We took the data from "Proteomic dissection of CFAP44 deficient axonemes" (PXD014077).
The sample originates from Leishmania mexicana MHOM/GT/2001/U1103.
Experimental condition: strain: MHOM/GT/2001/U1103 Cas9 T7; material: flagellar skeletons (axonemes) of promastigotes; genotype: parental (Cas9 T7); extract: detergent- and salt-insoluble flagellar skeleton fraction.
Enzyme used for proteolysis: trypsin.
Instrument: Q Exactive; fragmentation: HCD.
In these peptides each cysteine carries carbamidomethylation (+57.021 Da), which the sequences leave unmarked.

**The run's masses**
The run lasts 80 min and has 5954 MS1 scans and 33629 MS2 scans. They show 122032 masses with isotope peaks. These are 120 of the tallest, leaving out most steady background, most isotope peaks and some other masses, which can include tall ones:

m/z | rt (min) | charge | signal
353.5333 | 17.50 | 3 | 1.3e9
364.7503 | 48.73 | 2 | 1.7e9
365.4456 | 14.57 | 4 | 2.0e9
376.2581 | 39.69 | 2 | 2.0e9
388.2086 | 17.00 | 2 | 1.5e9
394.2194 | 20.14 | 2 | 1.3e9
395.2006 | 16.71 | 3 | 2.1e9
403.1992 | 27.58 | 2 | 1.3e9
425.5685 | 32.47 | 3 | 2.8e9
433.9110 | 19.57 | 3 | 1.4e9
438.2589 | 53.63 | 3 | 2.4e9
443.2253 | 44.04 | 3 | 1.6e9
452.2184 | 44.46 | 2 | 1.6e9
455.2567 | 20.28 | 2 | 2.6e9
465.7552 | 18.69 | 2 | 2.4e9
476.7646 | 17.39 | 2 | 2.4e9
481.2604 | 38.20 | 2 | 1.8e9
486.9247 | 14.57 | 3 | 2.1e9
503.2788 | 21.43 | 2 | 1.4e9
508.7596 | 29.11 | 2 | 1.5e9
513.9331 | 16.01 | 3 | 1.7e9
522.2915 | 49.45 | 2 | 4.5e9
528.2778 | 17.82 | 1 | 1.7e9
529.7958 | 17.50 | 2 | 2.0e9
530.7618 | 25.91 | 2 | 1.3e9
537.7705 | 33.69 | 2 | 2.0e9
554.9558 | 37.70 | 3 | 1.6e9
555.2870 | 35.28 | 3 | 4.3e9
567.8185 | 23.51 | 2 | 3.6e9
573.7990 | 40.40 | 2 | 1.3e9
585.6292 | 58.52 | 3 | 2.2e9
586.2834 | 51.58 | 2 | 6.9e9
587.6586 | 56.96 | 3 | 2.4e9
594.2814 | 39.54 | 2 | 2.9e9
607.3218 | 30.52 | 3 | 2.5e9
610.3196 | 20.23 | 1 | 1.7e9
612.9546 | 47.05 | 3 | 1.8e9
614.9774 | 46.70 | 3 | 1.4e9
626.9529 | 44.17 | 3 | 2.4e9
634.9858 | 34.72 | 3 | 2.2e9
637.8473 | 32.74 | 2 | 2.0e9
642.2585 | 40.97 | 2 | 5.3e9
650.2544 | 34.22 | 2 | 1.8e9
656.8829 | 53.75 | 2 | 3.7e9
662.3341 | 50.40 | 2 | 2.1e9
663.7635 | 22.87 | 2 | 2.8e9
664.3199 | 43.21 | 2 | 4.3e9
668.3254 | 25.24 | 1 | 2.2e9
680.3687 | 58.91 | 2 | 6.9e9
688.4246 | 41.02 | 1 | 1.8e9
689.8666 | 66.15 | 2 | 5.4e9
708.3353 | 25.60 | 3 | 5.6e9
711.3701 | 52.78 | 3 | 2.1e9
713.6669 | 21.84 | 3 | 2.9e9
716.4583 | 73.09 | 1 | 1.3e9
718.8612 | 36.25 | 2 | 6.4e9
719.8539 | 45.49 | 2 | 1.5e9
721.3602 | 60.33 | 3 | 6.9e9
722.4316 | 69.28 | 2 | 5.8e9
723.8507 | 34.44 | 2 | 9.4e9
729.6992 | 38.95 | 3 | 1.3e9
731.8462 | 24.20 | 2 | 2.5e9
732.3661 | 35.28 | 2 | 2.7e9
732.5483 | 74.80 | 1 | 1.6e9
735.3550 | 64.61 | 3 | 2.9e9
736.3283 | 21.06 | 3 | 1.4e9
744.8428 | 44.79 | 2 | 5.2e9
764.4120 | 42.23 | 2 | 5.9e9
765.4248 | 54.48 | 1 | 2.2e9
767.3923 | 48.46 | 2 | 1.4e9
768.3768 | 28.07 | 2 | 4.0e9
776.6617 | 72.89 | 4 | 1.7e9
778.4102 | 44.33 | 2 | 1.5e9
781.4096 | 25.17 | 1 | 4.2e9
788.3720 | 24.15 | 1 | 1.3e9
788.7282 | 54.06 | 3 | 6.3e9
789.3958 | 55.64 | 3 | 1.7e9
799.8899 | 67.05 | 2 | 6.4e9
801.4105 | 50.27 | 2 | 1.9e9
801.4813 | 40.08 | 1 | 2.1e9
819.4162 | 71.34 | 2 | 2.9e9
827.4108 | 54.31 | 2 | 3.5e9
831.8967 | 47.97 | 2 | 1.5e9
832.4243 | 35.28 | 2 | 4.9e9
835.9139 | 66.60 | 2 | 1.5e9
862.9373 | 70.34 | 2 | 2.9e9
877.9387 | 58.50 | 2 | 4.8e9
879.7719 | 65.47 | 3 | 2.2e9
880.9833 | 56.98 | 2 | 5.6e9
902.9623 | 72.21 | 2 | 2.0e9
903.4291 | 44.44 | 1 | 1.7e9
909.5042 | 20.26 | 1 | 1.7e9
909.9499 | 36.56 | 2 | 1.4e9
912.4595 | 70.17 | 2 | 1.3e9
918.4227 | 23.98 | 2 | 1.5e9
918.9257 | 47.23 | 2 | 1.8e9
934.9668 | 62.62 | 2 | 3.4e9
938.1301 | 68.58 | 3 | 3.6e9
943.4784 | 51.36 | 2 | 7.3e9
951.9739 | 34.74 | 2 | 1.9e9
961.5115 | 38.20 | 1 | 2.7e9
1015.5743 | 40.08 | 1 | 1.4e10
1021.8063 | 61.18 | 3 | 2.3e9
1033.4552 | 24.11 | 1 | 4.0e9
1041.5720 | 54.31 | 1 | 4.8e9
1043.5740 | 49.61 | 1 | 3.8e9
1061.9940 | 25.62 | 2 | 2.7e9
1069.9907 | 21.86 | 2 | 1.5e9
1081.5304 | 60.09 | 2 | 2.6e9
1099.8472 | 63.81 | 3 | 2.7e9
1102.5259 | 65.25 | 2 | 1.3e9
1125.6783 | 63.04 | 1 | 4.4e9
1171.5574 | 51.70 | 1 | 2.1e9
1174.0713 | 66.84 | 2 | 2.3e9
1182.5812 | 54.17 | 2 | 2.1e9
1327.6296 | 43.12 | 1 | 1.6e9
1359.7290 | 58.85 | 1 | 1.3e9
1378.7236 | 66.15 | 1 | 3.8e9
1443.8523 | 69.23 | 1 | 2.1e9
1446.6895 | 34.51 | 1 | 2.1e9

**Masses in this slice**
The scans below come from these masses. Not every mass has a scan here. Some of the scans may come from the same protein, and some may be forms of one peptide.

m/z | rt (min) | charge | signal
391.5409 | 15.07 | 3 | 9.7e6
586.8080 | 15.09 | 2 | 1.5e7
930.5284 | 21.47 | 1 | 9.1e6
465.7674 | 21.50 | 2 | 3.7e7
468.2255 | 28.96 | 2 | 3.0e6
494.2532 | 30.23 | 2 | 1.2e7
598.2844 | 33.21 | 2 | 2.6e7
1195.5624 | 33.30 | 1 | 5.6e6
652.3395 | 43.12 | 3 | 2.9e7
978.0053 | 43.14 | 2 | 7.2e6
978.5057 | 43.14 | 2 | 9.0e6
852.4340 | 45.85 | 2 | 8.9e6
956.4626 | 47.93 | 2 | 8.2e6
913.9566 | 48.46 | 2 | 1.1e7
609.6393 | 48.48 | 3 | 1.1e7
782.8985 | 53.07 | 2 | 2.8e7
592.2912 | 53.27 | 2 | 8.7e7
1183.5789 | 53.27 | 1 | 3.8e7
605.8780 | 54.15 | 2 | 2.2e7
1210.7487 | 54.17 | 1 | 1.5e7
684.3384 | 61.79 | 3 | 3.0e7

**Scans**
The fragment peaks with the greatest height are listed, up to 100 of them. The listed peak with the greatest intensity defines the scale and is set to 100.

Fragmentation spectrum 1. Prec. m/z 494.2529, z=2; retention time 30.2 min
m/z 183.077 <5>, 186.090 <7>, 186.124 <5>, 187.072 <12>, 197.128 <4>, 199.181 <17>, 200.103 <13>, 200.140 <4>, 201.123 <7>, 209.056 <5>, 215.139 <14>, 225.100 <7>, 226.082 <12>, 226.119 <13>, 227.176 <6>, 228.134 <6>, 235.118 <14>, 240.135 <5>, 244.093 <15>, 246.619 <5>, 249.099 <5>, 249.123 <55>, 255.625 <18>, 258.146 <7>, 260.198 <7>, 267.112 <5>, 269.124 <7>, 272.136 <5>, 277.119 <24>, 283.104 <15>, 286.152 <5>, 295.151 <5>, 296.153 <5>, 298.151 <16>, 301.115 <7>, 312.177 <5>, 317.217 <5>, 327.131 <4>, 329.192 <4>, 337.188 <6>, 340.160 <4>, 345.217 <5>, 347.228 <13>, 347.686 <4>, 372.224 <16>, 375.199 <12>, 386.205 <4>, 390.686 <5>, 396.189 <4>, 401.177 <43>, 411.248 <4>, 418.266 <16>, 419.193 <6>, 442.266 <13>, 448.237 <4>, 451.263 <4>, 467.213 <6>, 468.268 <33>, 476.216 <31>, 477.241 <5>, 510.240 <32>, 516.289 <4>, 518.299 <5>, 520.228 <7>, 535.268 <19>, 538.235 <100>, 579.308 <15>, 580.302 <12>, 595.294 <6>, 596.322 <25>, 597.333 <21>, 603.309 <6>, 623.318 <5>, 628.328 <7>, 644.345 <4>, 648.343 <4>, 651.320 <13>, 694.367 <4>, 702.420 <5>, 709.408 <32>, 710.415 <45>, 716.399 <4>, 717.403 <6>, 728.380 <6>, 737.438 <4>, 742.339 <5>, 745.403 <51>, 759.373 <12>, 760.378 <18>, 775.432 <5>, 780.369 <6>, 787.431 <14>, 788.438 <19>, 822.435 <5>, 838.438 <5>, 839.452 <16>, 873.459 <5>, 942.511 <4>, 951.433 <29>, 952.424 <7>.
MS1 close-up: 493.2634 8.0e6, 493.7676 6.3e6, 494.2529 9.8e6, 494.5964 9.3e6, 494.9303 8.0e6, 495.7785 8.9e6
Peak identities:
- y6, 745.403
- y4, 535.268
- b2-NH3, 226.082
- b2-H2O, 225.100
- y6-NH3, 728.380
- y7, 873.459
- y5, 648.343
- b3, 340.160
- y3, 448.237
First choice: NQPLSCLR
Reliability: likely

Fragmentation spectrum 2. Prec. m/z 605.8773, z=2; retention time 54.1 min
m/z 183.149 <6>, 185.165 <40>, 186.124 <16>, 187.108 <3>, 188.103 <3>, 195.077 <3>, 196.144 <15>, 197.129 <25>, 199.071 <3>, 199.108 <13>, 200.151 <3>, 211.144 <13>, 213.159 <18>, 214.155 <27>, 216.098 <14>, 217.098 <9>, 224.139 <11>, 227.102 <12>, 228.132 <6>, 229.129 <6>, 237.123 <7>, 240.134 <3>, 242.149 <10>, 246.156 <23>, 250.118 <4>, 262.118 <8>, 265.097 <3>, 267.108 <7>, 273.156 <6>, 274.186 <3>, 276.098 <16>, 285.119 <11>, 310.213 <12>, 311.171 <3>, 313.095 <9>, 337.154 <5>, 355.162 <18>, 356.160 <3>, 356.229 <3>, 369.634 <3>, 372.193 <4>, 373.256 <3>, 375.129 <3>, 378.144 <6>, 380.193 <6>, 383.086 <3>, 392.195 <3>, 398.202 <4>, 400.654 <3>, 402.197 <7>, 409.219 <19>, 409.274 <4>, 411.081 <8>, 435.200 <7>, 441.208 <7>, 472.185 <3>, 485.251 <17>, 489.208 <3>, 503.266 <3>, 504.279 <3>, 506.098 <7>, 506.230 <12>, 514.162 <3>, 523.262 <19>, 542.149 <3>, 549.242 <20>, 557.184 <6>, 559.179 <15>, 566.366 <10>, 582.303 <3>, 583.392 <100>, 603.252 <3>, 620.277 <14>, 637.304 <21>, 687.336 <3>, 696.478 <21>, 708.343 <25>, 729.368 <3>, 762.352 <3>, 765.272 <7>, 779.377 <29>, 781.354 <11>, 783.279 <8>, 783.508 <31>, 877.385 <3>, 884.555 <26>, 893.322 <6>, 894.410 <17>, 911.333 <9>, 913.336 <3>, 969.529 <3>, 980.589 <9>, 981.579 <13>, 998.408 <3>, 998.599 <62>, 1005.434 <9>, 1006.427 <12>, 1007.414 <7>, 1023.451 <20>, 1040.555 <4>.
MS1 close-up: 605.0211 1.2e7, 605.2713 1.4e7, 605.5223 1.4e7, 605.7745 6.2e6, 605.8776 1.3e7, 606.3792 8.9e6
Peak identities:
- y5, 583.392
- y9, 998.599
- a2, 185.165
- y7, 783.508
- y8, 884.555
- y6, 696.478
- b2, 213.159
- y9-NH3, 981.579
- internal PIV, 310.213
- y5-NH3, 566.366
- y9-H2O, 980.589
- y3-NH3, 356.229
- y3, 373.256
- y2, 274.186
First choice: VLNTSIPIVVR
Reliability: confident

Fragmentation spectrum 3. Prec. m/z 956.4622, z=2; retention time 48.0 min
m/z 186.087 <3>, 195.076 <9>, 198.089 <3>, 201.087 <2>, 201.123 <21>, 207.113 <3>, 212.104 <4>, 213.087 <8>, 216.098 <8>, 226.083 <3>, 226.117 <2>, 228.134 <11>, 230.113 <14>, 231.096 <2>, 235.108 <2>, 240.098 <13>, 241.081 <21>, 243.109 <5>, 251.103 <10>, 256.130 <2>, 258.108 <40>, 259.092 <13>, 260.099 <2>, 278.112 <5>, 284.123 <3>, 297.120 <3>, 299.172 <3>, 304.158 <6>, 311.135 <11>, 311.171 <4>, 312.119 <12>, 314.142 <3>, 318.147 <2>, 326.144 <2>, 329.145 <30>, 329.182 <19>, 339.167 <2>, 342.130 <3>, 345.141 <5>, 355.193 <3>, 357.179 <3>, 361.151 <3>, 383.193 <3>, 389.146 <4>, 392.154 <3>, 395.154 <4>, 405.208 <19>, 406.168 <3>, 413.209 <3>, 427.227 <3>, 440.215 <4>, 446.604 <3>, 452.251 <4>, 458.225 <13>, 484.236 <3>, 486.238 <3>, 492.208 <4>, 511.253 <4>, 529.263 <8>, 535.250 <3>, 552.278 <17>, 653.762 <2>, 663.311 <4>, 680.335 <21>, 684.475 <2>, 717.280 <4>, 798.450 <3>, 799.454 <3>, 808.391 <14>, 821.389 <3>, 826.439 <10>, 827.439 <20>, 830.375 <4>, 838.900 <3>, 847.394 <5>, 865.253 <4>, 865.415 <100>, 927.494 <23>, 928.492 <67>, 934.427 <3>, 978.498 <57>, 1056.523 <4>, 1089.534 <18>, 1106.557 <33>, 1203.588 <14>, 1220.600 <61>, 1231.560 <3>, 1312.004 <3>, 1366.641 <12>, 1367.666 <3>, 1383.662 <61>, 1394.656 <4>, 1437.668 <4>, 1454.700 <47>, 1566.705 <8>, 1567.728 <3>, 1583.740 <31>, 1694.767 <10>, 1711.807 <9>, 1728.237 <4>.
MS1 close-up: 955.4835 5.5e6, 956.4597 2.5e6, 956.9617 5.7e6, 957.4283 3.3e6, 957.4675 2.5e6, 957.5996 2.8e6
Peak identities:
- y7, 865.415
- y10, 1220.600
- y11, 1383.662
- y8, 978.498
- y12, 1454.700
- internal QE, 258.108
- y9, 1106.557
- y13, 1583.740
- internal QEA, 329.145
- y5, 680.335
- b2, 201.123
- y3, 405.208
- b3, 329.182
- y9-NH3, 1089.534
- y4, 552.278
- y6, 808.391
- internal QE-CO, 230.113
- b4, 458.225
- internal QE-H2O, 240.098
- y11-NH3, 1366.641
- internal VQ, 228.134
- internal QEA-H2O, 311.135
- y14-NH3, 1694.767
- y14, 1711.807
- internal TE-H2O, 213.087
- b5, 529.263
- y13-NH3, 1566.705
- y2, 304.158
- internal NQ, 243.109
- internal YN, 278.112
- b4-H2O, 440.215
- y12-NH3, 1437.668
- b5-H2O, 511.253
- y5-NH3, 663.311
- internal QEAY, 492.208
- b3-H2O, 311.171
- b8, 934.427
- internal AY-CO, 207.113
- internal QLG, 299.172
- y4-NH3, 535.250
- internal GQ, 186.087
- internal QLGQ, 427.227
- internal VQE, 357.179
- internal AY, 235.108
- internal TE, 231.096
- internal VQE-H2O, 339.167
- internal EA, 201.087
First choice: TVQEAYNQLGQQFTER
Reliability: confident

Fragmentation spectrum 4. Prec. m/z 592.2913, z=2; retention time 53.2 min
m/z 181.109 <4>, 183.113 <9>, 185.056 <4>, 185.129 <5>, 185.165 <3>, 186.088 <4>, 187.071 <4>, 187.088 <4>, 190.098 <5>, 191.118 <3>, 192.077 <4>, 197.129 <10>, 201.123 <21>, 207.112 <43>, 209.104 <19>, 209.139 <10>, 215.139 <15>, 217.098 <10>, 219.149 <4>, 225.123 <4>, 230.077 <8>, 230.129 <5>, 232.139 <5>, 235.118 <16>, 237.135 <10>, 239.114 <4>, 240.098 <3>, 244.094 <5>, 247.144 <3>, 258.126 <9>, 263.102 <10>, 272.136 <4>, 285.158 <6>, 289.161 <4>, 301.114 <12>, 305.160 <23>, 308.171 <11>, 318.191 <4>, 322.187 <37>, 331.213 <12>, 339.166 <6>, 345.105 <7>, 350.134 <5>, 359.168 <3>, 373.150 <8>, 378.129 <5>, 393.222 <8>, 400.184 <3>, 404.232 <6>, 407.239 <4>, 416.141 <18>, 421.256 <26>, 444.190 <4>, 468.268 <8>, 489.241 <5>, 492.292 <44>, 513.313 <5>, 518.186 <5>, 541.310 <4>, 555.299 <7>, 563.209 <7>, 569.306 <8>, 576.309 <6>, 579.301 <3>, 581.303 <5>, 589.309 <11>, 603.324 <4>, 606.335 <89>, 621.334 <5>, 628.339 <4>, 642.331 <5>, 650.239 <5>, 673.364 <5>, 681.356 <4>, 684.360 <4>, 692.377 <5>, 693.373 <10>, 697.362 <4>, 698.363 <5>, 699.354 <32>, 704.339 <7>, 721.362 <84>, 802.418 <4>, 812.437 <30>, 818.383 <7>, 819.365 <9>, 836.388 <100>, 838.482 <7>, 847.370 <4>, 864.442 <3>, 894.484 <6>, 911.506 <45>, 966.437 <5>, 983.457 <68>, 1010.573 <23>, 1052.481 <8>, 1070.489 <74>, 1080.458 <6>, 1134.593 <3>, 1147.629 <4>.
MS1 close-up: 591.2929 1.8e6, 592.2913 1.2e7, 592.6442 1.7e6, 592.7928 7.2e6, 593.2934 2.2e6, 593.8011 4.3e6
Peak identities:
- y7, 836.388
- y5, 606.335
- y6, 721.362
- y9, 1070.489
- y8, 983.457
- y4, 492.292
- y2, 322.187
- y3, 421.256
- y2-NH3, 305.160
- b2, 201.123
- internal DDNA, 416.141
- internal DNA, 301.114
- y5-NH3, 589.309
- internal FD, 263.102
- y7-NH3, 819.365
- b2-H2O, 183.113
- y9-H2O, 1052.481
- internal DN, 230.077
- y6-NH3, 704.339
- internal DDN, 345.105
- y7-H2O, 818.383
- y3-NH3, 404.232
- internal NAV, 285.158
- internal FDD, 378.129
- internal SFD, 350.134
- y8-NH3, 966.437
- internal NA, 186.088
- internal VF-CO, 219.149
- internal DNAV, 400.184
- internal VF, 247.144
First choice: LSFDDNAVFR
Reliability: confident
Probable second peptide in the scan: GEWAIAHVVLGSSHVGR, charge 3, m/z 592.32; its peaks: b2 187.071, y2 232.139, b3 373.150, b4 444.190, y4 468.268, y5 555.299, y6 642.331, y7 699.354, y8 812.437, b8 864.442, y9 911.506, y10 1010.573, y11 1147.629

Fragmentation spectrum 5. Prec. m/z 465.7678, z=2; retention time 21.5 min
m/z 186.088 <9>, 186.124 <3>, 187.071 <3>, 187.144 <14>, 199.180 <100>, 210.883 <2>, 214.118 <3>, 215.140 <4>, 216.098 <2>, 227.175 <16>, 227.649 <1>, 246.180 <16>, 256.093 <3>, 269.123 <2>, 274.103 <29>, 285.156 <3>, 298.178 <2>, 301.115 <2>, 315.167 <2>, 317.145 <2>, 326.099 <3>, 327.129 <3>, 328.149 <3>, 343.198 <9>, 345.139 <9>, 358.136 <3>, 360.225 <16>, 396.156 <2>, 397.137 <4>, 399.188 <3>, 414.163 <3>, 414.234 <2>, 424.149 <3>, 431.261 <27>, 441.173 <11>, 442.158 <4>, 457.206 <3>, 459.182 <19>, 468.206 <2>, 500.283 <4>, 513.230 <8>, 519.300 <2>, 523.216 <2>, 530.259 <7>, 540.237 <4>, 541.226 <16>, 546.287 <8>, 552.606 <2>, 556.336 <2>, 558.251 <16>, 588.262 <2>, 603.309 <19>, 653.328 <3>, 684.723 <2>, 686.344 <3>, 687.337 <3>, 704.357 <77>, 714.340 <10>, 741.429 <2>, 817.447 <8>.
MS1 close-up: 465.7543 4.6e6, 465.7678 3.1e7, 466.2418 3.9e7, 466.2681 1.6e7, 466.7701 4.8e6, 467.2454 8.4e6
Peak identities:
- a2, 199.180
- y7, 704.357
- internal TGD, 274.103
- y4, 431.261
- y6, 603.309
- y2, 246.180
- b2, 227.175
- y3, 360.225
- internal IT-CO, 187.144
- internal TGDA, 345.139
- y3-NH3, 343.198
- internal AN, 186.088
- y8, 817.447
- y5, 546.287
- internal IT, 215.140
- y7-NH3, 687.337
- internal DA, 187.071
- internal GDAN, 358.136
- internal NV-CO, 186.124
- internal NV, 214.118
- internal TGD-H2O, 256.093
- y7-H2O, 686.344
- internal ANV, 285.156
- internal DAN, 301.115
- y4-NH3, 414.234
First choice: IITGDANVK
Reliability: confident

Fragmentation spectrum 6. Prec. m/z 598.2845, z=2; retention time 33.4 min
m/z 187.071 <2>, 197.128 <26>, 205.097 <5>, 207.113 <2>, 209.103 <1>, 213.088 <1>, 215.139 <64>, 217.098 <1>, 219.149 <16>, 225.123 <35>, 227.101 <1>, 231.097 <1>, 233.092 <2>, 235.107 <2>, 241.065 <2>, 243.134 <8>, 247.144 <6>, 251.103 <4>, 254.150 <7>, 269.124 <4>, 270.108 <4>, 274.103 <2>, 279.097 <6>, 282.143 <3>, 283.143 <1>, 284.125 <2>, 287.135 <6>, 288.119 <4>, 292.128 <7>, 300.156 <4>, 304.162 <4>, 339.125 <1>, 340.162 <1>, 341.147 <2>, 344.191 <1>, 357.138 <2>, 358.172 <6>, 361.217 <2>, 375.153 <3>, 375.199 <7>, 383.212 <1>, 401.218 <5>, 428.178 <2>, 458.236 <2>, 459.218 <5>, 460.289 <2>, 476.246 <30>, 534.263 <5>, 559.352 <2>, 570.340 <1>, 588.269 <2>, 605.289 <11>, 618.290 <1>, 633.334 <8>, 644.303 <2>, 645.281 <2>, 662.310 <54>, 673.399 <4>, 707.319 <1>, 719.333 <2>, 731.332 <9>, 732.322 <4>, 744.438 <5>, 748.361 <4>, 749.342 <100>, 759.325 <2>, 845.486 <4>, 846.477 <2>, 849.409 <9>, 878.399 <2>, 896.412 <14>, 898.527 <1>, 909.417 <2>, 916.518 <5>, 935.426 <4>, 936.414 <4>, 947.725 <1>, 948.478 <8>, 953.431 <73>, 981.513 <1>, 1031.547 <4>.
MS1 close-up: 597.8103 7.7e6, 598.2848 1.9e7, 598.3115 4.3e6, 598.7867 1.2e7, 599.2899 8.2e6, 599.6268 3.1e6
Peak identities:
- y7, 749.342
- y9, 953.431
- a2, 215.139
- y6, 662.310
- b2-H2O, 225.123
- y4, 476.246
- y8, 896.412
- y5, 605.289
- y7-H2O, 731.332
- b2, 243.134
- y3, 375.199
- internal GFS, 292.128
- y3-NH3, 358.172
- y2-NH3, 287.135
- internal GF, 205.097
- y4-NH3, 459.218
- y9-NH3, 936.414
- b3, 300.156
- internal GET-H2O, 270.108
- y7-NH3, 732.322
- y2, 304.162
- internal GET, 288.119
- y9-H2O, 935.426
- internal SGET, 375.153
- b3-H2O, 282.143
- internal FS, 235.107
- internal FS-CO, 207.113
- y5-NH3, 588.269
- internal GE, 187.071
- y8-H2O, 878.399
- y4-H2O, 458.236
- y6-NH3, 645.281
- internal SGE, 274.103
- y6-H2O, 644.303
- internal FS-H2O, 217.098
- internal ET, 231.097
- internal ET-H2O, 213.088
First choice: ELGFSGETAER
Reliability: confident

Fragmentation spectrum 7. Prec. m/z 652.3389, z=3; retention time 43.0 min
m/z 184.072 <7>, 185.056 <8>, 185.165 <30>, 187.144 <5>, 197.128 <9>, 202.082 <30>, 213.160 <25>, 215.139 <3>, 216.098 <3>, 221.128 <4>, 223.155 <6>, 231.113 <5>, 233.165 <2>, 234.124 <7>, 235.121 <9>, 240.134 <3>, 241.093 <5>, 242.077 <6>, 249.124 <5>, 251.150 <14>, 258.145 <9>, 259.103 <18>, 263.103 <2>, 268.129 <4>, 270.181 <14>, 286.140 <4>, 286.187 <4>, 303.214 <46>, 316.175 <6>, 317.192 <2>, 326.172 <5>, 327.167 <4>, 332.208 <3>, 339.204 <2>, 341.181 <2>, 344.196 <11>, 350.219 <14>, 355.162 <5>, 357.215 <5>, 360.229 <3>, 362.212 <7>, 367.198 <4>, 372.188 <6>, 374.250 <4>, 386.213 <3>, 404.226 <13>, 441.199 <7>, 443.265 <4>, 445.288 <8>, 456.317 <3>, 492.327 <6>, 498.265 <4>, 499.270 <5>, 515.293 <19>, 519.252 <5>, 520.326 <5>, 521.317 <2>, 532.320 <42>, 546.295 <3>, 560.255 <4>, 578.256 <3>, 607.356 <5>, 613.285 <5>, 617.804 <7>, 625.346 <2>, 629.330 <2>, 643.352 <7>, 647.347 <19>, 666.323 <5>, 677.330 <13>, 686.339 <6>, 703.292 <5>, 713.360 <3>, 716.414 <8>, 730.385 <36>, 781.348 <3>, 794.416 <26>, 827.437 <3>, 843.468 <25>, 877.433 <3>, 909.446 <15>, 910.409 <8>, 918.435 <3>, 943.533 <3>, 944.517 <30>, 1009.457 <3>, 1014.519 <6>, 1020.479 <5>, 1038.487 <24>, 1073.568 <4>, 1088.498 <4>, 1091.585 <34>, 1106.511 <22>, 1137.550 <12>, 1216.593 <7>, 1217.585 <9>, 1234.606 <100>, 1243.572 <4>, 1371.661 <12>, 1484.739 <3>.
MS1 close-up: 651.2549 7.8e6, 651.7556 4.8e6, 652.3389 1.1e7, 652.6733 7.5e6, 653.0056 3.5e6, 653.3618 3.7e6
Peak identities:
- y11, 1234.606
- y2, 303.214
- y5, 532.320
- b2, 202.082
- y7, 794.416
- y9, 1038.487
- y6, 647.347
- y5-NH3, 515.293
- b3, 259.103
- y8, 909.446
- internal GLV, 270.181
- internal IH, 251.150
- internal VIH, 350.219
- y12-H2O++, 677.330
- y10, 1137.550
- y12, 1371.661
- y11-NH3, 1217.585
- internal SGL, 258.145
- internal PV, 197.128
- b2-NH3, 185.056
- y4, 445.288
- y11++, 617.804
- internal PVED, 441.199
- y11-H2O, 1216.593
- b2-H2O, 184.072
- internal IH-CO, 223.155
- y12++, 686.339
- b3-NH3, 242.077
- b4, 372.188
- internal SGLV, 357.215
- internal PVEDFD, 703.292
- b4-NH3, 355.162
- b3-H2O, 241.093
- internal PVE, 326.172
- y9-H2O, 1020.479
- y2-NH3, 286.187
- y3, 374.250
- internal SGL-H2O, 240.134
- internal SAAR, 386.213
- y13, 1484.739
- internal DF, 263.103
- y6-H2O, 629.330
First choice: NSGLVIHPVEDFDSAARK
Reliability: confident
Probable second peptide in the scan: VLFTLSQPDKR, charge 2, m/z 652.37; its peaks: b2 213.160, b3 360.229, y5 643.352, y6 730.385, y7 843.468, y8 944.517, y9 1091.585

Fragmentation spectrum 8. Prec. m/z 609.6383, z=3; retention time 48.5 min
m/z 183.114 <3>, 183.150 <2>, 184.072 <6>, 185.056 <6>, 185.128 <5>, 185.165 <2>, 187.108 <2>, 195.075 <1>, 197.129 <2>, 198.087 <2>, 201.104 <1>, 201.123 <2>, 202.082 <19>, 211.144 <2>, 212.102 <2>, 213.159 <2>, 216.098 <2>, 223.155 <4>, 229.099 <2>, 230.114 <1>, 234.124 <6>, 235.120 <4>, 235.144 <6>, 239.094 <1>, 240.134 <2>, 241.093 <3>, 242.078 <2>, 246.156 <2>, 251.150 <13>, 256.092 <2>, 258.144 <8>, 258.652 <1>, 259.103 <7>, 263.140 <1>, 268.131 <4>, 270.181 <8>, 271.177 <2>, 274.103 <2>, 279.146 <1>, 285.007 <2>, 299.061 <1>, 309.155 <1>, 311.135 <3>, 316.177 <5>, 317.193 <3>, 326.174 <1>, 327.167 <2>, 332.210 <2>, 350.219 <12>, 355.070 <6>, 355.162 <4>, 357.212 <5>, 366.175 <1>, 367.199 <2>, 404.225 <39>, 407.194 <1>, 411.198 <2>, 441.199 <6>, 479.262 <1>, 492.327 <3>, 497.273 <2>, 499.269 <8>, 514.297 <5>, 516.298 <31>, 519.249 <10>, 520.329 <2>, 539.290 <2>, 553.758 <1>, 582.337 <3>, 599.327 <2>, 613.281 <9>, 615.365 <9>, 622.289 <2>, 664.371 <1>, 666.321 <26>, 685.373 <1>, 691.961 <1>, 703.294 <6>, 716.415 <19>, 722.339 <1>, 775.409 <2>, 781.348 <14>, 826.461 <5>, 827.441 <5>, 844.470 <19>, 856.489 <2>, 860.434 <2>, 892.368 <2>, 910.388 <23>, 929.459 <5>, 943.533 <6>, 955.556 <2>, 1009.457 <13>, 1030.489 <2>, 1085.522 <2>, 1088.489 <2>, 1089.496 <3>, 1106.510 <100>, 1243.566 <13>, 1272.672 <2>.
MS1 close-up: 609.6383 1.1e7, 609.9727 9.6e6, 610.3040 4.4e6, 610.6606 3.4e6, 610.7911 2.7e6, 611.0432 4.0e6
Compared with scan 7, the neutral mass is about 128.10 Da lighter. The peaks in common include that scan's b2 and b3. Moved by the same mass: that scan's y3 to 246.156 (y2 here), y4 to 317.193 (y3 here), y5 to 404.225 (y4 here), y6 to 519.249 (y5 here), y7 to 666.321 (y6 here).
Peak identities:
- y10, 1106.510
- y4, 404.225
- y6, 666.321
- y8, 910.388
- b2, 202.082
- y7, 781.348
- y11, 1243.566
- y9, 1009.457
- internal IH, 251.150
- internal VIH, 350.219
- y5, 519.249
- y11-H2O++, 613.281
- internal GLV, 270.181
- internal SGL, 258.144
- b3, 259.103
- internal PVED, 441.199
- b2-NH3, 185.056
- b2-H2O, 184.072
- internal PVEDFD, 703.294
- internal SGLV, 357.212
- internal IH-CO, 223.155
- b4-NH3, 355.162
- internal HP, 235.120
- b3-H2O, 241.093
- y3, 317.193
- internal LV-CO, 185.165
- internal PV, 197.129
- y11++, 622.289
- internal LV, 213.159
- internal DSA-H2O, 256.092
- internal SAA-H2O, 212.102
- y2, 246.156
- internal SGL-H2O, 240.134
- b3-NH3, 242.078
- internal DSA, 274.103
- y10++, 553.758
- internal SAA, 230.114
First choice: NSGLVIHPVEDFDSAAR
Reliability: confident
Probable second peptide in the scan: LAADSVGGSQVQTVPMIR, charge 3, m/z 610.33; its peaks: b2 185.128, y4 516.298, y5 615.365, y6 716.415, y7 844.470, y8 943.533, y12 1272.672

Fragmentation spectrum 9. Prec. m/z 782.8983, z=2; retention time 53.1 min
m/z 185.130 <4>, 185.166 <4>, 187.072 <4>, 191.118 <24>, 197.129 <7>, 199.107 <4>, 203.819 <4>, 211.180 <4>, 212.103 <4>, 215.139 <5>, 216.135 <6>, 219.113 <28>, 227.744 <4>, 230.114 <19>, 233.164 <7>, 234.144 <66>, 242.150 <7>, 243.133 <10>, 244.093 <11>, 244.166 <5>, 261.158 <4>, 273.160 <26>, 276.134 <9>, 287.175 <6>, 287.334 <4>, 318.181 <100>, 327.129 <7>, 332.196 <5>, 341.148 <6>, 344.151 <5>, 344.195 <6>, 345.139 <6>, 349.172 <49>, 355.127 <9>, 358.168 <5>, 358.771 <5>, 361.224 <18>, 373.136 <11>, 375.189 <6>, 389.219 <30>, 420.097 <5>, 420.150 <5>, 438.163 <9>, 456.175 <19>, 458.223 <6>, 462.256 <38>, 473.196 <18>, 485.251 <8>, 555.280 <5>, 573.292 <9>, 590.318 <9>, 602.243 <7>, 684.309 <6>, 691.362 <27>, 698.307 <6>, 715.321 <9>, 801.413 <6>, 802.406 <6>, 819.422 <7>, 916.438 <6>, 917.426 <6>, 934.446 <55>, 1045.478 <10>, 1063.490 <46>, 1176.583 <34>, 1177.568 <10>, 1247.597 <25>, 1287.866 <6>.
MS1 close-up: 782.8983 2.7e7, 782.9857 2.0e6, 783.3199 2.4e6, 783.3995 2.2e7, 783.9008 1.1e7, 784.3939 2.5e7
Peak identities:
- b3, 318.181
- y2, 234.144
- y8, 934.446
- y3, 349.172
- y9, 1063.490
- y4, 462.256
- y10, 1176.583
- b4, 389.219
- internal FA, 219.113
- y6, 691.362
- internal FA-CO, 191.118
- internal QT, 230.114
- a4, 361.224
- internal DQTQ, 473.196
- internal DQ, 244.093
- internal EDQ, 373.136
- y9-H2O, 1045.478
- internal LE, 243.133
- internal EDQ-H2O, 355.127
- y5-NH3, 573.292
- y5, 590.318
- y7, 819.422
- internal QI, 242.150
- internal DQT-H2O, 327.129
- internal IF-CO, 233.164
- internal TQID, 458.223
- internal DQT, 345.139
- y8-NH3, 917.426
- y8-H2O, 916.438
- y7-H2O, 801.413
- y2-H2O, 216.135
- internal IFA, 332.196
- internal LE-CO, 215.139
- internal AL, 185.130
- internal IF, 261.158
- internal QT-H2O, 212.103
First choice: GIFALEDQTQIDSK
Reliability: confident

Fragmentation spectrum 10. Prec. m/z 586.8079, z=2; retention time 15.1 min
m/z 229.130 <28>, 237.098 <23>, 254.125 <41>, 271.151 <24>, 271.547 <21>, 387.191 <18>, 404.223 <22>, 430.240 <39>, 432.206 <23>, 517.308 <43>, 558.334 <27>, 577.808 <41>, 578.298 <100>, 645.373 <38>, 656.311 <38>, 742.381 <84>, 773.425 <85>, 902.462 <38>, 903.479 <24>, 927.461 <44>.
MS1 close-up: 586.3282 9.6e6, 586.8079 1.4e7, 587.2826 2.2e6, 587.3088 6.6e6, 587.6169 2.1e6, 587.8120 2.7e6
Peak identities:
- precursor-NH3++, 578.298
- y7, 773.425
- b8, 927.461
- y5, 517.308
- precursor-H2O++, 577.808
- b2-NH3, 254.125
- y8, 902.462
- b5, 656.311
- y6, 645.373
- y2-NH3, 229.130
- b2, 271.151
- y4, 404.223
First choice: NREQQLSAAR
Reliability: confident

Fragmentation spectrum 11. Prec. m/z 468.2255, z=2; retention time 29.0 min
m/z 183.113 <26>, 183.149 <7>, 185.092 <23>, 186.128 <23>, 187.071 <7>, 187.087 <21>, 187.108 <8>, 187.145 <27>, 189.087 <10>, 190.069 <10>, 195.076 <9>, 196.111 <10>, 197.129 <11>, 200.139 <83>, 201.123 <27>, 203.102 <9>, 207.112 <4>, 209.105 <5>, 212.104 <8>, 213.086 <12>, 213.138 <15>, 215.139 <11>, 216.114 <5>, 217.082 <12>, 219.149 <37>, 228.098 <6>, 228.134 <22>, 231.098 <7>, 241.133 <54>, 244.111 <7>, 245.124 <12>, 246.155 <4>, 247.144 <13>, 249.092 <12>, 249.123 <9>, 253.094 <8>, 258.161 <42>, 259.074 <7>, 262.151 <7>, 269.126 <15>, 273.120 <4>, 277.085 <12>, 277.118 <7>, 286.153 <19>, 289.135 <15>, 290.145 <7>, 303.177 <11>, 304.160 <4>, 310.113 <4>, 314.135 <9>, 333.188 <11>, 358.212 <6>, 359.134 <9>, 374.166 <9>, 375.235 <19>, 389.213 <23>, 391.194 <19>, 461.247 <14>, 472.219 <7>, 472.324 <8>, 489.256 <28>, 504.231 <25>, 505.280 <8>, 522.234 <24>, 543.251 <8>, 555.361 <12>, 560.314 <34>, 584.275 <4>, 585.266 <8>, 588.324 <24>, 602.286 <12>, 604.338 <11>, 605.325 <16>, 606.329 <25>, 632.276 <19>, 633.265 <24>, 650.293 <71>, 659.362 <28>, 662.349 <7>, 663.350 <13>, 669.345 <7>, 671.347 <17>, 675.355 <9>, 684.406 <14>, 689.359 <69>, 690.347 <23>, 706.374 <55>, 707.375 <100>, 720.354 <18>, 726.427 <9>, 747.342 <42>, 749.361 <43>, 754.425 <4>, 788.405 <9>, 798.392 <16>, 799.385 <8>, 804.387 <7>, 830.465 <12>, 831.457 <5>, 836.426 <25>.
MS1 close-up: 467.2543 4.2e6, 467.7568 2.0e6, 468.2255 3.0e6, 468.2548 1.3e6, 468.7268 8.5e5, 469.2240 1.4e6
Peak identities:
- y5, 650.293
- y6, 749.361
- a2, 258.161
- y4, 522.234
- y5-NH3, 633.265
- y3, 391.194
- b2, 286.153
- y3-NH3, 374.166
- y2, 304.160
First choice: WVQMSER
Reliability: probable

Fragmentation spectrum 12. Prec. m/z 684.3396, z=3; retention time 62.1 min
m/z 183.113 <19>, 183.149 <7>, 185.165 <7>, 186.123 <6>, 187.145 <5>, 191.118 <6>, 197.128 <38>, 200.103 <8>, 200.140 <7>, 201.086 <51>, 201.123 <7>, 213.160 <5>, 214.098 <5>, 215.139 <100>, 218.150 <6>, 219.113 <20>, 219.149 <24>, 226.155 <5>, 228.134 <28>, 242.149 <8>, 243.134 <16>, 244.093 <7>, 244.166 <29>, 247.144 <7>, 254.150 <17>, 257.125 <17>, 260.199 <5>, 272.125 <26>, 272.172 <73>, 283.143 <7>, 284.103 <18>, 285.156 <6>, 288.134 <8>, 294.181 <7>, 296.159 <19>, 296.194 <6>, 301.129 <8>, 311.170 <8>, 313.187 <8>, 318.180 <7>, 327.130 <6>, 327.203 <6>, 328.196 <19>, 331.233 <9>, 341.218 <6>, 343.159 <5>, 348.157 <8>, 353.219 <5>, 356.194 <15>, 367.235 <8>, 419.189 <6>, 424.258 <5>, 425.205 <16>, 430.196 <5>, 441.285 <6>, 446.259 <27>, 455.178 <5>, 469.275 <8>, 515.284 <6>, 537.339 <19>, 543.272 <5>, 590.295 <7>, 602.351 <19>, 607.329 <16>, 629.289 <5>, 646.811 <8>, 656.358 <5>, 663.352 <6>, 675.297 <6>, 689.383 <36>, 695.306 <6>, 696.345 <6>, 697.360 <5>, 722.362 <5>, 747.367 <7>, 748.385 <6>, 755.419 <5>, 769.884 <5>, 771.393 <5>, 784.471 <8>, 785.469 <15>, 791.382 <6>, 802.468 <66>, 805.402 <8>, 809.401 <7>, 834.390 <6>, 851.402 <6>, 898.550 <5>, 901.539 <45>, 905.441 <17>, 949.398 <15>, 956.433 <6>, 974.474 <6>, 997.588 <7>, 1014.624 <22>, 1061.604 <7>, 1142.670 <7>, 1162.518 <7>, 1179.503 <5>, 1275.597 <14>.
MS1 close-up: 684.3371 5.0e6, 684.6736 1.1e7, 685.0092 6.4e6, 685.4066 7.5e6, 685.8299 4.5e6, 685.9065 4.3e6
Peak identities: none
First choice: no confident match

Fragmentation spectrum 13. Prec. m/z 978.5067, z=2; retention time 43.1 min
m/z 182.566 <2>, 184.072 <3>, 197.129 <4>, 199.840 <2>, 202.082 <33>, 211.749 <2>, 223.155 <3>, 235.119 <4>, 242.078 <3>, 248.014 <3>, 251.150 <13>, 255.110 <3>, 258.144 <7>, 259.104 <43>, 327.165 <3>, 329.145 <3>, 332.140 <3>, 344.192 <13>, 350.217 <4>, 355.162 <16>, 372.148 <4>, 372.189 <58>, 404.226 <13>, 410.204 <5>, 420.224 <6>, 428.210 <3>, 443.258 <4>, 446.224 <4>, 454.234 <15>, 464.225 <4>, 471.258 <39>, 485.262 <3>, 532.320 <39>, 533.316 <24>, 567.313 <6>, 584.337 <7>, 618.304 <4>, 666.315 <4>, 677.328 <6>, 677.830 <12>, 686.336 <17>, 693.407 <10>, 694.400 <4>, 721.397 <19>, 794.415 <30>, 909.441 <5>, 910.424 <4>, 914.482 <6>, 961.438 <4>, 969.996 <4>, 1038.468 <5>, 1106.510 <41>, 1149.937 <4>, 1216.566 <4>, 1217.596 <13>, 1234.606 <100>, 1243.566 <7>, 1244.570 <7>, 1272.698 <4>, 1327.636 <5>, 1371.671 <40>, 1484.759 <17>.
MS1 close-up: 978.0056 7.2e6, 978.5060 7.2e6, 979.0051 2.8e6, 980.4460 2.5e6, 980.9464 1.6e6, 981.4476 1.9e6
Peak identities:
- y11, 1234.606
- b4, 372.189
- b3, 259.104
- y12, 1371.671
- b5, 471.258
- y5, 532.320
- b2, 202.082
- y7, 794.415
- b7, 721.397
- y13, 1484.759
- y12++, 686.336
- b4-NH3, 355.162
- b5-NH3, 454.234
- a4, 344.192
- internal IH, 251.150
- y11-NH3, 1217.596
- y12-NH3++, 677.830
- a7, 693.407
- b6, 584.337
- internal SGL, 258.144
- y12-H2O++, 677.328
- b6-NH3, 567.313
- y8, 909.441
- internal PV, 197.129
- internal VIH, 350.217
- a5, 443.258
- internal HP, 235.119
- b3-NH3, 242.078
- b2-H2O, 184.072
- internal IH-CO, 223.155
First choice: NSGLVIHPVEDFDSAARK selected as M+1
Reliability: confident

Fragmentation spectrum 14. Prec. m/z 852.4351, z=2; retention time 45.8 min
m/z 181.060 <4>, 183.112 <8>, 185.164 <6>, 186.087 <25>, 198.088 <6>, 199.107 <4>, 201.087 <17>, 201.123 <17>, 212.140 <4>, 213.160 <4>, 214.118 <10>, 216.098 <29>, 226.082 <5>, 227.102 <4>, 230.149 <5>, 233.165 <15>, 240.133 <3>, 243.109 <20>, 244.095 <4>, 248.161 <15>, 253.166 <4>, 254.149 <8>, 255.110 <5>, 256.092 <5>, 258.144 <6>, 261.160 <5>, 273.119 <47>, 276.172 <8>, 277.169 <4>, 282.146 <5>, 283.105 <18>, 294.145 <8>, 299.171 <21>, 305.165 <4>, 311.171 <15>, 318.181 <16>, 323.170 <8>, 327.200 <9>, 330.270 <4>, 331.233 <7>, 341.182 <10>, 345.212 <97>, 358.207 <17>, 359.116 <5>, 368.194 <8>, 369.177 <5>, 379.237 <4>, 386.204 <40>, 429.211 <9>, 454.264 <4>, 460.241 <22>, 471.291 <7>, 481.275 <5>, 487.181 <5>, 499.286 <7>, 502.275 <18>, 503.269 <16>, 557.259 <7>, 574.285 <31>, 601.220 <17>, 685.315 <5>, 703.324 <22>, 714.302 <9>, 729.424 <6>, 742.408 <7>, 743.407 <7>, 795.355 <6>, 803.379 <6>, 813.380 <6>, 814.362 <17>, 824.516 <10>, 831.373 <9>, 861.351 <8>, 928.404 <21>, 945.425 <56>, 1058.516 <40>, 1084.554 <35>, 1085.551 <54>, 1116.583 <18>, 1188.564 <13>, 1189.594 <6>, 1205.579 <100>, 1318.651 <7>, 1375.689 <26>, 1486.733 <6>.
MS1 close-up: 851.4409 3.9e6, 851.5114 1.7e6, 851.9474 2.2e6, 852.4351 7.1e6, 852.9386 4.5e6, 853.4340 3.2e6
Peak identities:
- y10, 1205.579
- y3, 345.212
- y8, 945.425
- internal SQG, 273.119
- y9, 1058.516
- b4, 386.204
- y5, 574.285
- internal SQ, 216.098
- y12, 1375.689
- internal QG, 186.087
- y4, 460.241
- y6, 703.324
- internal QGI, 299.171
- y8-NH3, 928.404
- internal NQ, 243.109
- b2, 201.123
- y7-NH3, 814.362
- a4, 358.207
- internal GIF, 318.181
- internal IF-CO, 233.165
- b3-H2O, 311.171
- y2, 248.161
- y10-NH3, 1188.564
- y3-H2O, 327.200
- y7, 831.373
- b4-H2O, 368.194
- b2-H2O, 183.112
- y11, 1318.651
- y5-NH3, 557.259
- b5, 499.286
- a5, 471.291
- b7-NH3, 742.408
- internal SQ-H2O, 198.088
- y7-H2O, 813.380
- y13-NH3, 1486.733
- b4-NH3, 369.177
- b5-H2O, 481.275
- y2-H2O, 230.149
- internal QEND, 487.181
- internal EN-H2O, 226.082
- y6-H2O, 685.315
- internal IF, 261.160
- internal SQG-H2O, 255.110
- internal EN, 244.095
- internal PT, 199.107
First choice: LSQGIFLNQENDPTK
Reliability: confident

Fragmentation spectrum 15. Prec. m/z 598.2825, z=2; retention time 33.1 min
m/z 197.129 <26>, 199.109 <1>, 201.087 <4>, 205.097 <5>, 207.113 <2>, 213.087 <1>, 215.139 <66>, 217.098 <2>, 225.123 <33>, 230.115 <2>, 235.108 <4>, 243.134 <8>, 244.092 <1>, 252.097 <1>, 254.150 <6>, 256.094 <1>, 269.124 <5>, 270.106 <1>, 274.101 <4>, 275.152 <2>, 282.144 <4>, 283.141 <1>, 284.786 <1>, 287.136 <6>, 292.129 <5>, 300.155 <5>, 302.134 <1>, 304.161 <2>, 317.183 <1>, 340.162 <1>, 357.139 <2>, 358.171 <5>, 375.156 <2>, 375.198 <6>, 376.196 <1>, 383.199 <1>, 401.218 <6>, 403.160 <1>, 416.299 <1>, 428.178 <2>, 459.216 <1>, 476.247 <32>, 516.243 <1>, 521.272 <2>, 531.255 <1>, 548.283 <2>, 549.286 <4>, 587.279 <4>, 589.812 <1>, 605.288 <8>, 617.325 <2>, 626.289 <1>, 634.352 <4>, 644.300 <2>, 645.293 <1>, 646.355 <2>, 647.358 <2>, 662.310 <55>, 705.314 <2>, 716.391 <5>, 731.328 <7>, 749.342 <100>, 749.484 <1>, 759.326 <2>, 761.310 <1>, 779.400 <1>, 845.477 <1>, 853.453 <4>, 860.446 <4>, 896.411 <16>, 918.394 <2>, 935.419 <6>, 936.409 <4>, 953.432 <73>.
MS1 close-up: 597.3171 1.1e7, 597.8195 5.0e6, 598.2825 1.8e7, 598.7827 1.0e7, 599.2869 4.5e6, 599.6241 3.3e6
Same precursor as scan 6 and at about the same time. Recurring here: that scan's y2, y3, y4, y5, y6, y7, y8 and y9.
Peak identities:
- y7, 749.342
- y9, 953.432
- a2, 215.139
- y6, 662.310
- b2-H2O, 225.123
- y4, 476.247
- y8, 896.411
- y5, 605.288
- b2, 243.134
- y7-H2O, 731.328
- y3, 375.198
- y2-NH3, 287.136
- y9-H2O, 935.419
- b3, 300.155
- internal GFS, 292.129
- y3-NH3, 358.171
- internal GF, 205.097
- y9-NH3, 936.409
- b3-H2O, 282.144
- internal FS, 235.108
- y5-H2O, 587.279
- internal SGE, 274.101
- internal AE, 201.087
- y6-H2O, 644.300
- internal FS-H2O, 217.098
- internal FS-CO, 207.113
- y2, 304.161
- b5-H2O, 516.243
- internal SGE-H2O, 256.094
- y4-NH3, 459.216
- internal ETA, 302.134
First choice: ELGFSGETAER
Reliability: confident

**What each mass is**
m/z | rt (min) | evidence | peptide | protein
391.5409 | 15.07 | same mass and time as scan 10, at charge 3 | NREQQLSAAR | Leucine-rich repeat-containing protein 51 (E9AL40)
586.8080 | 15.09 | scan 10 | NREQQLSAAR | Leucine-rich repeat-containing protein 51 (E9AL40)
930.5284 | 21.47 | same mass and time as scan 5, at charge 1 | IITGDANVK | Succinate--CoA ligase [ADP-forming] subunit beta, mitochondrial (E9AT73)
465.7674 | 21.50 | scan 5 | IITGDANVK | Succinate--CoA ligase [ADP-forming] subunit beta, mitochondrial (E9AT73)
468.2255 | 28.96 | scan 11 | WVQMSER | Leucine-rich repeat-containing protein 51 (E9AL40)
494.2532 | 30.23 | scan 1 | NQPLSCLR (uncertain) | Leucine-rich repeat-containing protein 51 (E9AL40), if the peptide is right
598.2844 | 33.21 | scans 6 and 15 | ELGFSGETAER | Succinate--CoA ligase [ADP-forming] subunit beta, mitochondrial (E9AT73)
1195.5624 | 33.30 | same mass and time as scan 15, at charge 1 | ELGFSGETAER | Succinate--CoA ligase [ADP-forming] subunit beta, mitochondrial (E9AT73)
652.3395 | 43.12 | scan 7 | NSGLVIHPVEDFDSAARK | Succinate--CoA ligase [ADP-forming] subunit beta, mitochondrial (E9AT73)
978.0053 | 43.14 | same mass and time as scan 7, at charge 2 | NSGLVIHPVEDFDSAARK | Succinate--CoA ligase [ADP-forming] subunit beta, mitochondrial (E9AT73)
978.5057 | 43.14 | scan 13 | NSGLVIHPVEDFDSAARK selected as M+1 | Succinate--CoA ligase [ADP-forming] subunit beta, mitochondrial (E9AT73)
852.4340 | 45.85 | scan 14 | LSQGIFLNQENDPTK | Leucine-rich repeat-containing protein 51 (E9AL40)
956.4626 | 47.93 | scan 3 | TVQEAYNQLGQQFTER | Leucine-rich repeat-containing protein 51 (E9AL40)
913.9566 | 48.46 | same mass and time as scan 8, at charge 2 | NSGLVIHPVEDFDSAAR | Succinate--CoA ligase [ADP-forming] subunit beta, mitochondrial (E9AT73)
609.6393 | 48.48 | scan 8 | NSGLVIHPVEDFDSAAR | Succinate--CoA ligase [ADP-forming] subunit beta, mitochondrial (E9AT73)
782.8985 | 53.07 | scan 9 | GIFALEDQTQIDSK | Succinate--CoA ligase [ADP-forming] subunit beta, mitochondrial (E9AT73)
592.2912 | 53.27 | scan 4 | LSFDDNAVFR | Succinate--CoA ligase [ADP-forming] subunit beta, mitochondrial (E9AT73)
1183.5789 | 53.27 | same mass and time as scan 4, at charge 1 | LSFDDNAVFR | Succinate--CoA ligase [ADP-forming] subunit beta, mitochondrial (E9AT73)
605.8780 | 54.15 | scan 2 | VLNTSIPIVVR | Succinate--CoA ligase [ADP-forming] subunit beta, mitochondrial (E9AT73)
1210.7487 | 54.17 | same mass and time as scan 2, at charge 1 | VLNTSIPIVVR | Succinate--CoA ligase [ADP-forming] subunit beta, mitochondrial (E9AT73)
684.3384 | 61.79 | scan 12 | unlabelled | -

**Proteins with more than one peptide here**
- Scans 2, 4, 5, 6, 7, 8, 9, 13 and 15: 7 peptides of Succinate--CoA ligase [ADP-forming] subunit beta, mitochondrial (LMXM_36_2950, E9AT73). These scans cover residues 193-203, 243-252, 255-268, 331-339, 365-375 and 390-407 of its 413 residues.
- Scans 3, 10, 11 and 14: 4 peptides of Leucine-rich repeat-containing protein 51 (LMXM_07_0300, E9AL40). These scans cover residues 56-62, 382-397, 489-498 and 564-578 of its 865 residues. Scan 1 may belong here too.